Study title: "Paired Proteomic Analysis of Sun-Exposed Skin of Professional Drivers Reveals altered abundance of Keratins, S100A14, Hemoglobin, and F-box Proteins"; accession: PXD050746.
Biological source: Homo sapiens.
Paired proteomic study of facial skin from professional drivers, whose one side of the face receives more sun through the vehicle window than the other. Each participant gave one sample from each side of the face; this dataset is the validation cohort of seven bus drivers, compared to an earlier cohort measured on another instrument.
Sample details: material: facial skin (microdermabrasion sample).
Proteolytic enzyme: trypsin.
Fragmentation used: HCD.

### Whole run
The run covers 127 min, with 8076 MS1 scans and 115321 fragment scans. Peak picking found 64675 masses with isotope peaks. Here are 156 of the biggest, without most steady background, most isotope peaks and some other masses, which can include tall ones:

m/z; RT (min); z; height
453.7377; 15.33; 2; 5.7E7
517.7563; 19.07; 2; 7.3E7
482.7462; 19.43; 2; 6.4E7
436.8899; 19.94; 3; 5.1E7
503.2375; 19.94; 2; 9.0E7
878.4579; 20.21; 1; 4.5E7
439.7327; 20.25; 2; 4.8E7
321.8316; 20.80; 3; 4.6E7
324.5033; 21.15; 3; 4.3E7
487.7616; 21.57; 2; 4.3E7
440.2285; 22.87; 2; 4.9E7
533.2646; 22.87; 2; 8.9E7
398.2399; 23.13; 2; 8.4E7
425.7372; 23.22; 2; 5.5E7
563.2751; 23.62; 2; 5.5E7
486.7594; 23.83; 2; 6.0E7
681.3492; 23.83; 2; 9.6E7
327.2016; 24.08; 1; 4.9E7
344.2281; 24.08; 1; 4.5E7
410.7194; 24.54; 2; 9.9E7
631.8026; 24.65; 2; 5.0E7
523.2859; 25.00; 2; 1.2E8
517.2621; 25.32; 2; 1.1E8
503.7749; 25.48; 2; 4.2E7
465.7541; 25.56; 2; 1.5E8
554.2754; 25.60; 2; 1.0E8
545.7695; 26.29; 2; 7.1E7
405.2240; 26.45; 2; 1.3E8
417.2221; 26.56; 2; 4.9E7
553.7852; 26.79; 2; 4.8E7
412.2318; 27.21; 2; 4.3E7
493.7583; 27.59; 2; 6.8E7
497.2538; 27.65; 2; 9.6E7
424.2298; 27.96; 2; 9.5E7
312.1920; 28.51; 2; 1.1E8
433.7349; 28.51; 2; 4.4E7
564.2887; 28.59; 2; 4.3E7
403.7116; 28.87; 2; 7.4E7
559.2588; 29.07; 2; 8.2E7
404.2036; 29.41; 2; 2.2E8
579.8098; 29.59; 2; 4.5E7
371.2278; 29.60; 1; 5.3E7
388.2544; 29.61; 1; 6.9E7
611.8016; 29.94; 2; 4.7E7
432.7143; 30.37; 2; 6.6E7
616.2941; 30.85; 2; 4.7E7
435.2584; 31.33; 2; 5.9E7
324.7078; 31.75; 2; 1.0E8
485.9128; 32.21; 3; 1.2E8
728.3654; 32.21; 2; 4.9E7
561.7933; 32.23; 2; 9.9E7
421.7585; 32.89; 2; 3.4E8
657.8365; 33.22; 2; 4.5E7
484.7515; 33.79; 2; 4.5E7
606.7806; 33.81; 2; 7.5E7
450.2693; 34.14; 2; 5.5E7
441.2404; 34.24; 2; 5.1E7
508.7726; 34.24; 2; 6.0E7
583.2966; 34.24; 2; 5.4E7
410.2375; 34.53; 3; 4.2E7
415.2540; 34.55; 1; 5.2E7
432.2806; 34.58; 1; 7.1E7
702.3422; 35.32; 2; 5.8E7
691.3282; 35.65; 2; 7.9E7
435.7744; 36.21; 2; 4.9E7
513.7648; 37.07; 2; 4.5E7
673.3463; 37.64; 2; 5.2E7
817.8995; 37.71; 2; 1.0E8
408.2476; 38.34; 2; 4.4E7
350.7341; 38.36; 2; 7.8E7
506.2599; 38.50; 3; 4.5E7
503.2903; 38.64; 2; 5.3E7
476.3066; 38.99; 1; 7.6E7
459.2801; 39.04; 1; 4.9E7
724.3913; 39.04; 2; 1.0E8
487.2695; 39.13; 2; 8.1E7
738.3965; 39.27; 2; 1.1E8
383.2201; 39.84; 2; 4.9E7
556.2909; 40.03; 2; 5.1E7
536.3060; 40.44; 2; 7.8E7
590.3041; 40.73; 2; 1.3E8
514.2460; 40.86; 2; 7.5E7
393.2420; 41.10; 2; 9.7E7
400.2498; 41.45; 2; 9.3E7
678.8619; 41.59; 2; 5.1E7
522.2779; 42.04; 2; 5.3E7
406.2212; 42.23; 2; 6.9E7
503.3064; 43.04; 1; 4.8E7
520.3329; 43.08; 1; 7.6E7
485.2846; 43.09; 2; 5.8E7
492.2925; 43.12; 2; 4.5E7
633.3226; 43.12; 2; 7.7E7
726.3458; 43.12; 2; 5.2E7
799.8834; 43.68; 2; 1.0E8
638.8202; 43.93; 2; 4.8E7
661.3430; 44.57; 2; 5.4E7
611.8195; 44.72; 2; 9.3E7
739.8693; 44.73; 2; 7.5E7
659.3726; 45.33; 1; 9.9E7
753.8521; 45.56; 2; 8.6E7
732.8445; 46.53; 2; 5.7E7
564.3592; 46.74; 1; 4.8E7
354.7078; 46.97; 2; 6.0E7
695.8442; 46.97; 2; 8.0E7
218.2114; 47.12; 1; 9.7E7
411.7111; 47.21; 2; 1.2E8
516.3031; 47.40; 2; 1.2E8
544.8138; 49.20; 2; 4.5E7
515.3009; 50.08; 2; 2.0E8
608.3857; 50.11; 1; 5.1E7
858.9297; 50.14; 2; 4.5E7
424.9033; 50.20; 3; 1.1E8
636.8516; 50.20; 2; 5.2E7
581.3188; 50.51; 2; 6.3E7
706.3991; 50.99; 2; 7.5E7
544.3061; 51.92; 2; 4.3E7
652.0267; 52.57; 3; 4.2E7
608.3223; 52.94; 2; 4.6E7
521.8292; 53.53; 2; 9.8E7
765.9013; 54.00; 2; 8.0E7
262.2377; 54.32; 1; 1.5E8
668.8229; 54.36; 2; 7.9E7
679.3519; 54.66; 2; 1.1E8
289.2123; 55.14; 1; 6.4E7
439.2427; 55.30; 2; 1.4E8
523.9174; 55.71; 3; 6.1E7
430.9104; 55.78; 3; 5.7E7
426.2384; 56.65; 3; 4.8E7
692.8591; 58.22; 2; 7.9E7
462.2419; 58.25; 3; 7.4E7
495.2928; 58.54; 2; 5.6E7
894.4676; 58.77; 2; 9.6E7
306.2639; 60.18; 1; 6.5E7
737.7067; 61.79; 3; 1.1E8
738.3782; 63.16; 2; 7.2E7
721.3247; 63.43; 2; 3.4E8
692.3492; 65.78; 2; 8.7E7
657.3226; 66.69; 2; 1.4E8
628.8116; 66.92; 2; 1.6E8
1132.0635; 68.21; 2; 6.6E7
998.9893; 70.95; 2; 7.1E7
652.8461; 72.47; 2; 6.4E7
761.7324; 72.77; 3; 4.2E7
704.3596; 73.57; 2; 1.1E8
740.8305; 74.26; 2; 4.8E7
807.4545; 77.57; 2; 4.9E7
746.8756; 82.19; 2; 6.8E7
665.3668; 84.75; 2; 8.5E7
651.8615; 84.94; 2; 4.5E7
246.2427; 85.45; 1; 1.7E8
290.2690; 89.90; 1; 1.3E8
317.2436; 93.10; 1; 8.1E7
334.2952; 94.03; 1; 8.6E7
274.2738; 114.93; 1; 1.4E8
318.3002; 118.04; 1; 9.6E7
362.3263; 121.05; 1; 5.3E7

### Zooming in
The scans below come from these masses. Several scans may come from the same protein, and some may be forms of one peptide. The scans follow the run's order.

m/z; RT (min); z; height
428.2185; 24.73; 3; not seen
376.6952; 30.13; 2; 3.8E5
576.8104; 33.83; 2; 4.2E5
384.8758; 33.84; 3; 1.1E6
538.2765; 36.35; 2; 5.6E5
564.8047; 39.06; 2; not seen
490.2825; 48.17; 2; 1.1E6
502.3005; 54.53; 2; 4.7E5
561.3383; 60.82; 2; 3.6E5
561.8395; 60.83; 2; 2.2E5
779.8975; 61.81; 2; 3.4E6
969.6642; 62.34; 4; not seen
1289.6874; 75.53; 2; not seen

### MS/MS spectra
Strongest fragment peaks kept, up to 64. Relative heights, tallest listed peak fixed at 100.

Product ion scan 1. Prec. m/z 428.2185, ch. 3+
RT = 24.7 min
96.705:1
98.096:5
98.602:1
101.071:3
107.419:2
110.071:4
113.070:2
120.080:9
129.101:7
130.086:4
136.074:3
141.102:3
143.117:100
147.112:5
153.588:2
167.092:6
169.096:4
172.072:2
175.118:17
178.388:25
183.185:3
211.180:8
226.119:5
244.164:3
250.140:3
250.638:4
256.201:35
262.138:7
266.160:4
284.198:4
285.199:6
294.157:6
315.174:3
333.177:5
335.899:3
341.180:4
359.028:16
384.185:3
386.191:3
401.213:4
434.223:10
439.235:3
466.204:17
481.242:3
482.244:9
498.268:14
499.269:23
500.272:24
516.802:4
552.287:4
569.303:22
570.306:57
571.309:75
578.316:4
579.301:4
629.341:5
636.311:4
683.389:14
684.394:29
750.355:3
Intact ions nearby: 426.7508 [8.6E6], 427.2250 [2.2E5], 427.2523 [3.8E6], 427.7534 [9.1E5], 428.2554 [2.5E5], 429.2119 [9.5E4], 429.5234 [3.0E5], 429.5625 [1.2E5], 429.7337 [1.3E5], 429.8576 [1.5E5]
Sequences that fit:
- [+57.0215]-HVGDLGNVTADK [0.25]
- H[+57.0215]VGDLGNVTADK [0.15]
The fragments leave the site open.
Identified fragments (first sequence):
| m/z | ion |
|---|---|
| 110.07 | Imm-H |
| 129.10 | y(1)-H2O |
| 130.09 | y(1)-NH3 |
| 147.11 | y(1) |
| 167.09 | y(3)(2+) |
| 262.14 | y(2) |
| 266.16 | a(2) |
| 294.16 | b(2) |
| 333.18 | y(3) |
| 434.22 | y(4) |
| 466.20 | b(4) |
| 636.31 | b(6) |
| 750.36 | b(7) |

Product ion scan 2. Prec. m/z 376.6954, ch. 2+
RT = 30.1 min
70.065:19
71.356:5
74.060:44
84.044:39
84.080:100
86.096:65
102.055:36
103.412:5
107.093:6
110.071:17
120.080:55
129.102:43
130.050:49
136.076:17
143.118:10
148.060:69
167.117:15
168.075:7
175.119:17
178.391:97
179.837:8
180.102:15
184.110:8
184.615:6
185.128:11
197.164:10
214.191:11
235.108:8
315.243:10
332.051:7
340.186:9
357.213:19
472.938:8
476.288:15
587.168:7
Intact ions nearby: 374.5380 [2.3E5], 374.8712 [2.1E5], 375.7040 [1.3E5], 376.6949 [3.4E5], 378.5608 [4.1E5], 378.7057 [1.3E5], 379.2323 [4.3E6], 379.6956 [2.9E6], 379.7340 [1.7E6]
Sequences that fit: unassigned

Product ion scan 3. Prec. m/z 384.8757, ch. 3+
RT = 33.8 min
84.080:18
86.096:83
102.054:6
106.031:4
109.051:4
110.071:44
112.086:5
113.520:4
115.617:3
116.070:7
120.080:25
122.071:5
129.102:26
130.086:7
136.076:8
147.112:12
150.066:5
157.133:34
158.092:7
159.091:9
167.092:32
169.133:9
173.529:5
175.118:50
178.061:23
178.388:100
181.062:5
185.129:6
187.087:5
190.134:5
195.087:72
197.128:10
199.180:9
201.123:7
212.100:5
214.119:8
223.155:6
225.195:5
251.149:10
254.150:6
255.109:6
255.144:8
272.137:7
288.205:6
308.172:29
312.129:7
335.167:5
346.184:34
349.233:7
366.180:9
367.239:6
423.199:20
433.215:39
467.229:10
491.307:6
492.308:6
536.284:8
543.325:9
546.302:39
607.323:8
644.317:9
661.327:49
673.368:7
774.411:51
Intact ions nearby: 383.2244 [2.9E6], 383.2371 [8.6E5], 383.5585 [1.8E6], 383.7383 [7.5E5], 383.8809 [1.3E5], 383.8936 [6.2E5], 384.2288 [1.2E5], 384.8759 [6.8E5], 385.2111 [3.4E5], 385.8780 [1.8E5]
Sequences that fit:
- ALGHLDLSGNR [0.99]
Identified fragments:
| m/z | ion |
|---|---|
| 86.10 | Imm-L/I |
| 110.07 | Imm-H |
| 112.09 | Imm-R-NH3 |
| 157.13 | a(2) |
| 158.09 | y(1)-NH3 |
| 167.09 | int(GH-CO) |
| 175.12 | y(1) |
| 185.13 | b(2) |
| 195.09 | int(GH) |
| 201.12 | int(LS) |
| 223.16 | int(HL-CO) |
| 251.15 | int(HL) |
| 272.14 | y(2)-NH3 |
| 308.17 | int(LGH) |
| 346.18 | y(3) |
| 366.18 | int(HLD) |
| 423.20 | int(GHLD) |
| 433.22 | y(4) |
| 546.30 | y(5) |
| 607.32 | b(6) |
| 661.33 | y(6) |
| 774.41 | y(7) |

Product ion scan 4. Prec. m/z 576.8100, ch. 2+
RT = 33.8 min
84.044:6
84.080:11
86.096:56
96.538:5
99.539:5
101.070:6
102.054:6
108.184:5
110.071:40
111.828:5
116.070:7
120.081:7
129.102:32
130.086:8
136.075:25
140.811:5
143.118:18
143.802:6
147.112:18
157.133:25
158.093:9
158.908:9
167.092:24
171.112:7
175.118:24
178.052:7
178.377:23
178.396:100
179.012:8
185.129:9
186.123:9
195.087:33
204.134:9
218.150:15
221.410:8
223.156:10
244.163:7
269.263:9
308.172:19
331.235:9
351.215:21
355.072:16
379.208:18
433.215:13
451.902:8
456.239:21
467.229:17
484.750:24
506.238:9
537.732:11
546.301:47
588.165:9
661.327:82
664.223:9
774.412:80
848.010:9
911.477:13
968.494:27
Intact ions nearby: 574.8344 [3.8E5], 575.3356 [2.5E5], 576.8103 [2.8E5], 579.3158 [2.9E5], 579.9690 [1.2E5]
Same neutral mass as scan 3, at another charge and at about the same time. Recurring here: that scan's b(2), y(1), y(4), y(5), y(6) and y(7).
Sequences that fit:
- ALGHLDLSGNR [0.99]
Identified fragments:
| m/z | ion |
|---|---|
| 86.10 | Imm-L/I |
| 110.07 | Imm-H |
| 143.12 | int(LG-CO) |
| 157.13 | a(2) |
| 158.09 | y(1)-NH3 |
| 167.09 | int(GH-CO) |
| 171.11 | int(LG) |
| 175.12 | y(1) |
| 185.13 | b(2) |
| 195.09 | int(GH) |
| 308.17 | int(LGH) |
| 351.22 | a(4) |
| 379.21 | b(4) |
| 433.22 | y(4) |
| 456.24 | y(8)(2+) |
| 484.75 | y(9)(2+) |
| 546.30 | y(5) |
| 661.33 | y(6) |
| 774.41 | y(7) |
| 911.48 | y(8) |
| 968.49 | y(9) |

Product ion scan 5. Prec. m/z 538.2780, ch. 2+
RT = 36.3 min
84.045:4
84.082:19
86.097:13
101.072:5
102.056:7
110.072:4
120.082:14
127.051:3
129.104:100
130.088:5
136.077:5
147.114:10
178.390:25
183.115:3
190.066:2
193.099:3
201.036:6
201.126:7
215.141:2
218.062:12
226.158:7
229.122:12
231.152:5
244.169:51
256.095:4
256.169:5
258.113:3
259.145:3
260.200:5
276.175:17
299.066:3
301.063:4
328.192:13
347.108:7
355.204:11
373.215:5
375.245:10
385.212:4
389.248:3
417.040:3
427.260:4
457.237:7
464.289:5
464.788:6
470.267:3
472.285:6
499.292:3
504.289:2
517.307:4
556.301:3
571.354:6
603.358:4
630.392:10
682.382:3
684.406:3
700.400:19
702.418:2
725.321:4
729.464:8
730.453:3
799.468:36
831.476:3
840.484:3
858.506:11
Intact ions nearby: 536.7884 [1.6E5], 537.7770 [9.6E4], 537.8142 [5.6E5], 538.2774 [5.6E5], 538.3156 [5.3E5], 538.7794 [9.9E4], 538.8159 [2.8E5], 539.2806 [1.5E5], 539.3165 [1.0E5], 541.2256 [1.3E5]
Sequences that fit:
- GC[+57.0215]EVIQEIK [0.99]
Identified fragments:
| m/z | ion |
|---|---|
| 84.05 | Imm-E-H2O |
| 84.08 | Imm-K-NH3 |
| 86.10 | Imm-L/I |
| 101.07 | Imm-Q |
| 102.06 | Imm-E |
| 129.10 | y(1)-H2O |
| 130.09 | y(1)-NH3 |
| 147.11 | y(1) |
| 190.07 | a(2) |
| 218.06 | b(2) |
| 260.20 | y(2) |
| 347.11 | b(3) |
| 389.25 | y(3) |
| 499.29 | y(4)-H2O |
| 517.31 | y(4) |
| 630.39 | y(5) |
| 729.46 | y(6) |
| 840.48 | y(7)-H2O |
| 858.51 | y(7) |

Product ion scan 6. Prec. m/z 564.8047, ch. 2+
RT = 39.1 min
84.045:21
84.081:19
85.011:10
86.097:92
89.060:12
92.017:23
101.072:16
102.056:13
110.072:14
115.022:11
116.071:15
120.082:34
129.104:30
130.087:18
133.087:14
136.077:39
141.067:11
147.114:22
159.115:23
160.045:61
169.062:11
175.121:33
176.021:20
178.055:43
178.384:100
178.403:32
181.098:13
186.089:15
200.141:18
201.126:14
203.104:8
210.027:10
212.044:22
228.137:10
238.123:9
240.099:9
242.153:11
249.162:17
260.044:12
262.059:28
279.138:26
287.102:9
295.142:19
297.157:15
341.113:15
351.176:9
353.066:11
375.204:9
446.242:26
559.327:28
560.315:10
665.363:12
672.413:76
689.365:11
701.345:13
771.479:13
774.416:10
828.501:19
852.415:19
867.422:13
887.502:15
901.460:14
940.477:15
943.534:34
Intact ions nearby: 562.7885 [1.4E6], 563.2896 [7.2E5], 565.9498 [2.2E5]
Sequences that fit:
- ANDGVLLAAER [0.99]
Identified fragments:
| m/z | ion |
|---|---|
| 84.05 | Imm-E-H2O |
| 86.10 | Imm-L/I |
| 102.06 | Imm-E |
| 169.06 | b(2)-NH3 |
| 175.12 | y(1) |
| 186.09 | b(2) |
| 287.10 | int(NDG) |
| 341.11 | b(4)-NH3 |
| 375.20 | y(3) |
| 446.24 | y(4) |
| 559.33 | y(5) |
| 665.36 | b(7)-H2O |
| 672.41 | y(6) |
| 771.48 | y(7) |
| 828.50 | y(8) |
| 943.53 | y(9) |

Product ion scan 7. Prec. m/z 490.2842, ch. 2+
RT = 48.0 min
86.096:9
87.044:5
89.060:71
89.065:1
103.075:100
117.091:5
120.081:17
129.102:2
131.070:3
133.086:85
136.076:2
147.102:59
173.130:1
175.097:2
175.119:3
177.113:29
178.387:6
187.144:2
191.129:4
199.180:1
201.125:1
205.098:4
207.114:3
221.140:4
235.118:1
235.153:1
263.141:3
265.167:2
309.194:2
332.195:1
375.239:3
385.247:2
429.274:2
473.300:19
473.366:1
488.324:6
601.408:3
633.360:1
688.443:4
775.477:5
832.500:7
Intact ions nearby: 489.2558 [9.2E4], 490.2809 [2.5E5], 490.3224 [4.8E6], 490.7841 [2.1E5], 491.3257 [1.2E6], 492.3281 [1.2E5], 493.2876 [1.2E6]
Sequences that fit:
- FGSSLITVR [0.90]
Identified fragments:
| m/z | ion |
|---|---|
| 86.10 | Imm-L/I |
| 120.08 | Imm-F |
| 175.12 | y(1) |
| 205.10 | b(2) |
| 375.24 | y(3) |
| 488.32 | y(4) |
| 601.41 | y(5) |
| 688.44 | y(6) |
| 775.48 | y(7) |
| 832.50 | y(8) |

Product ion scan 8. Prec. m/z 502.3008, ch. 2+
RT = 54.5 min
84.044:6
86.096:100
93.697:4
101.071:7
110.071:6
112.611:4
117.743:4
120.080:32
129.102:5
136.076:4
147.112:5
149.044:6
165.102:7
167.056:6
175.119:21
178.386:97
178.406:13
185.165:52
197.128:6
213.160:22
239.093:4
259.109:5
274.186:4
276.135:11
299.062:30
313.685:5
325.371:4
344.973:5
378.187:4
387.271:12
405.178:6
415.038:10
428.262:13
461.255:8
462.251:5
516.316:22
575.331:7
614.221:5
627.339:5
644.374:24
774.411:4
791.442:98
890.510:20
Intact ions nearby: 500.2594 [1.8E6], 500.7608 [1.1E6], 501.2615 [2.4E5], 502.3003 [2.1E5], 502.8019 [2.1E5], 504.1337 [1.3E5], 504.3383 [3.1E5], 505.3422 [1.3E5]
Sequences that fit:
- IVFQEIVR [0.99]
Identified fragments:
| m/z | ion |
|---|---|
| 84.04 | Imm-E-H2O |
| 86.10 | Imm-L/I |
| 101.07 | Imm-Q |
| 120.08 | Imm-F |
| 175.12 | y(1) |
| 185.17 | a(2) |
| 213.16 | b(2) |
| 274.19 | y(2) |
| 276.14 | int(FQ) |
| 313.69 | y(5)-H2O(2+) |
| 387.27 | y(3) |
| 405.18 | int(FQE) |
| 516.32 | y(4) |
| 644.37 | y(5) |
| 774.41 | y(6)-NH3 |
| 791.44 | y(6) |
| 890.51 | y(7) |

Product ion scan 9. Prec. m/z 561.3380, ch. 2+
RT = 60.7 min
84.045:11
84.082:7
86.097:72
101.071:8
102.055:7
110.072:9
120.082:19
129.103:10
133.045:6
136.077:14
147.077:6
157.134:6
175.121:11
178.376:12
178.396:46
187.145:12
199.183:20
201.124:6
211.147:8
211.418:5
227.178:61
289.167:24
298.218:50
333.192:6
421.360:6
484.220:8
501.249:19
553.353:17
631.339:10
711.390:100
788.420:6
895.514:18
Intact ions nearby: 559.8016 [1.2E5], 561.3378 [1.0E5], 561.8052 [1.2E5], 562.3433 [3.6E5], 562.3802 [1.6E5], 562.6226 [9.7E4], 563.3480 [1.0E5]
Sequences that fit:
- LLAIPIPDNR [0.99]
Identified fragments:
| m/z | ion |
|---|---|
| 86.10 | Imm-L/I |
| 175.12 | y(1) |
| 199.18 | a(2) |
| 211.15 | int(IP) |
| 227.18 | b(2) |
| 289.17 | y(2) |
| 298.22 | b(3) |
| 484.22 | y(4)-NH3 |
| 501.25 | y(4) |
| 711.39 | y(6) |
| 895.51 | y(8) |

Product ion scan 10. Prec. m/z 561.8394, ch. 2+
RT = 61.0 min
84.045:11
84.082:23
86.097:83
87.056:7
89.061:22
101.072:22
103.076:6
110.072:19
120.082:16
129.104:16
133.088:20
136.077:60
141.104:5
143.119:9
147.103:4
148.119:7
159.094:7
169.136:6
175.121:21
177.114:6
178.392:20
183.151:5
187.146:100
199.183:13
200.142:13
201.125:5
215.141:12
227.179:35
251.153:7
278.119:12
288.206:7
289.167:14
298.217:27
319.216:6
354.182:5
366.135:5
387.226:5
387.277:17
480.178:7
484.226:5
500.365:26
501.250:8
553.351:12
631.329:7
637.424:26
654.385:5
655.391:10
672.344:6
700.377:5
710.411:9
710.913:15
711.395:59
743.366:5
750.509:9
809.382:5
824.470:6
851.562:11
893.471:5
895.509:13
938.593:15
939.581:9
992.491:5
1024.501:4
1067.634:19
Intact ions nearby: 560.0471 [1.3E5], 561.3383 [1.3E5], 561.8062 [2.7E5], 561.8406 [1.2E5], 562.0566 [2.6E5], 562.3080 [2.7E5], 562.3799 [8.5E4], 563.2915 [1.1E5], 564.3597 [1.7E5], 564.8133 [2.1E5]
Sequences that fit:
- LLAIPIPDNR as its M+1 isotope [0.99]
Identified fragments:
| m/z | ion |
|---|---|
| 86.10 | Imm-L/I |
| 87.06 | Imm-N |
| 175.12 | y(1) |
| 199.18 | a(2) |
| 227.18 | b(2) |
| 289.17 | y(2) |
| 298.22 | b(3) |
| 484.23 | y(4)-NH3 |
| 501.25 | y(4) |
| 711.40 | y(6) |
| 824.47 | y(7) |
| 895.51 | y(8) |

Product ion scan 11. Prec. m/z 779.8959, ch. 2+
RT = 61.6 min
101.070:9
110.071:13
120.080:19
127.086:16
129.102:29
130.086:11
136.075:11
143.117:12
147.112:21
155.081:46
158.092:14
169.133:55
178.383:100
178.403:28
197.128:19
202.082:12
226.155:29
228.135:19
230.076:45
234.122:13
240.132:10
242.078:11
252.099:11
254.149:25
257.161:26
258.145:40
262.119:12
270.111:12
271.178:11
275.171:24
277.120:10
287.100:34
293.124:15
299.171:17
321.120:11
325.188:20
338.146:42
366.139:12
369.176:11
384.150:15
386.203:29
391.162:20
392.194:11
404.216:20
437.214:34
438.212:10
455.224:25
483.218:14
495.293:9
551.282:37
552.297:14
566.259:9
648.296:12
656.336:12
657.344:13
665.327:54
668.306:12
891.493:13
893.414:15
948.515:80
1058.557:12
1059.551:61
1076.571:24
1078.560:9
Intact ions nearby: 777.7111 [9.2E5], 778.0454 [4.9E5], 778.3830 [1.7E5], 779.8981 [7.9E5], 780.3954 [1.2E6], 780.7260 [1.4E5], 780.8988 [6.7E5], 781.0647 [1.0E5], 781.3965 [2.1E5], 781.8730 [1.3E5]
Sequences that fit:
- [+57.0215]-GDGPVQGIINFEQK [0.70]
Identified fragments:
| m/z | ion |
|---|---|
| 101.07 | Imm-Q |
| 120.08 | Imm-F |
| 127.09 | int(GP-CO) |
| 129.10 | y(1)-H2O |
| 130.09 | y(1)-NH3 |
| 147.11 | y(1) |
| 155.08 | int(GP) |
| 169.13 | int(PV-CO) |
| 197.13 | int(PV) |
| 202.08 | a(2) |
| 228.14 | int(VQ) |
| 230.08 | b(2) |
| 234.12 | int(NF-CO) |
| 254.15 | int(GPV) |
| 257.16 | y(2)-H2O |
| 258.15 | y(2)-NH3 |
| 262.12 | int(NF) |
| 270.11 | int(DGP) |
| 275.17 | y(2) |
| 277.12 | int(FE) |
| 287.10 | b(3) |
| 299.17 | int(QGI) |
| 325.19 | int(PVQ) |
| 366.14 | b(4)-H2O |
| 369.18 | int(DGPV) |
| 384.15 | b(4) |
| 386.20 | y(3)-H2O |
| 391.16 | int(NFE) |
| 404.22 | y(3) |
| 455.22 | a(5) |
| 483.22 | b(5) |
| 495.29 | int(PVQGI) |
| 551.28 | y(4) |
| 648.30 | y(5)-NH3 |
| 665.33 | y(5) |
| 668.31 | b(7) |
| 891.49 | y(7) |
| 948.52 | y(8) |
| 1058.56 | y(9)-H2O |
| 1059.55 | y(9)-NH3 |
| 1076.57 | y(9) |

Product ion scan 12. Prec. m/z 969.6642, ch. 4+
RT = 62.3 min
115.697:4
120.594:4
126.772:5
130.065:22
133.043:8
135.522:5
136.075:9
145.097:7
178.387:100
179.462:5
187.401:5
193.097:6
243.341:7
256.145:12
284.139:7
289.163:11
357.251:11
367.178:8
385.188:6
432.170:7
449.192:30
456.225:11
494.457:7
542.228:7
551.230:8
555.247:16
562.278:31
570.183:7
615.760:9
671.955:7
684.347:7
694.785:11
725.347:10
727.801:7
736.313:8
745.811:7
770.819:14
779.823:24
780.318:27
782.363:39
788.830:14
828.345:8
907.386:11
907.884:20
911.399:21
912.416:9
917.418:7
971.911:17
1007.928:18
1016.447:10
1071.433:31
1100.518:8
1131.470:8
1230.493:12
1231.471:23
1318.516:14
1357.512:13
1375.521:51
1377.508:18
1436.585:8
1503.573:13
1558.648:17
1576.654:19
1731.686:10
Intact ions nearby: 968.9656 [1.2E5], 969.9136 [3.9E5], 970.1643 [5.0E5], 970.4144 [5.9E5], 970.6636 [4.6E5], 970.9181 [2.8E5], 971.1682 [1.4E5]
Sequences that fit:
- TC[+57.0215]HRPSC[+57.0215]TTEGTTSPWTAIDLQGSC[+57.0215]C[+57.0215]EGYLC[+57.0215]NR [0.99]
Identified fragments:
| m/z | ion |
|---|---|
| 133.04 | Imm-C(cam) |
| 136.08 | Imm-Y |
| 256.15 | int(PW-CO) |
| 284.14 | int(PW) |
| 289.16 | y(2) |
| 367.18 | int(PWT-H2O) |
| 385.19 | int(PWT) |
| 432.17 | y(3)-NH3 |
| 449.19 | y(3) |
| 456.23 | int(PWTA) |
| 542.23 | b(9)-H2O(2+) |
| 551.23 | b(9)(2+) |
| 555.25 | b(4) |
| 562.28 | y(4) |
| 615.76 | b(10)(2+) |
| 694.79 | b(12)(2+) |
| 725.35 | y(5) |
| 736.31 | b(13)-H2O(2+) |
| 779.82 | b(14)-H2O(2+) |
| 780.32 | b(14)-NH3(2+) |
| 782.36 | y(6) |
| 788.83 | b(14)(2+) |
| 828.35 | b(15)-H2O(2+) |
| 911.40 | y(7) |
| 971.91 | b(17)-H2O(2+) |
| 1007.93 | b(18)-NH3(2+) |
| 1016.45 | b(18)(2+) |
| 1071.43 | y(8) |
| 1230.49 | b(10) |
| 1231.47 | y(9) |
| 1318.52 | y(10) |
| 1357.51 | y(11)-H2O |
| 1375.52 | y(11) |
| 1503.57 | y(12) |
| 1558.65 | b(14)-H2O |
| 1576.65 | b(14) |
| 1731.69 | y(14) |

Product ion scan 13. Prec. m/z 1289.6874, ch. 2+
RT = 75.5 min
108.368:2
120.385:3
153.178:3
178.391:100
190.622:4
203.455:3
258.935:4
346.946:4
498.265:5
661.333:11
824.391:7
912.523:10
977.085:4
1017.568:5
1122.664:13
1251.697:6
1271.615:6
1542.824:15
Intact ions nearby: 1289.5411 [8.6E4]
Sequences that fit:
- [+57.0215]-LAQQYYLVYQEPIPTAQLVQR [0.35]
Identified fragments:
| m/z | ion |
|---|---|
| 498.27 | b(4) |
| 661.33 | b(5) |
| 824.39 | b(6) |
| 912.52 | y(8) |
| 1122.66 | y(10) |
| 1251.70 | y(11) |
| 1542.82 | y(13) |

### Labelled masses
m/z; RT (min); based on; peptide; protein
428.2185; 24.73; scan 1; [+57.0215]-HVGDLGNVTADK (only a guess); SOD1, if the peptide is right
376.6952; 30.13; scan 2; unknown; -
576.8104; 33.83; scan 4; ALGHLDLSGNR; LRG1
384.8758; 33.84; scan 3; ALGHLDLSGNR; LRG1
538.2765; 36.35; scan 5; GC[+57.0215]EVIQEIK; RO60
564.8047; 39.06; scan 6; ANDGVLLAAER; PSMA4
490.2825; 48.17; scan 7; FGSSLITVR; GPLD1
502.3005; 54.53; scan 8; IVFQEIVR; ABCA12
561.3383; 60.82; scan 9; LLAIPIPDNR; ABCA12
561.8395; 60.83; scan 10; LLAIPIPDNR as its M+1 isotope; ABCA12
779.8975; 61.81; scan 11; [+57.0215]-GDGPVQGIINFEQK (uncertain); SOD1, if the peptide is right
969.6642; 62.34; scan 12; TC[+57.0215]HRPSC[+57.0215]TTEGTTSPWTAIDLQGSC[+57.0215]C[+57.0215]EGYLC[+57.0215]NR; LYPD5
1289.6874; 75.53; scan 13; [+57.0215]-LAQQYYLVYQEPIPTAQLVQR (only a guess); PSMA2, if the peptide is right

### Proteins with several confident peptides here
- Scans 8, 9 and 10: 2 peptides of Glucosylceramide transporter ABCA12 (ABCA12, Q86UK0). These scans cover residues 241-248 and 583-592 of its 2595 residues.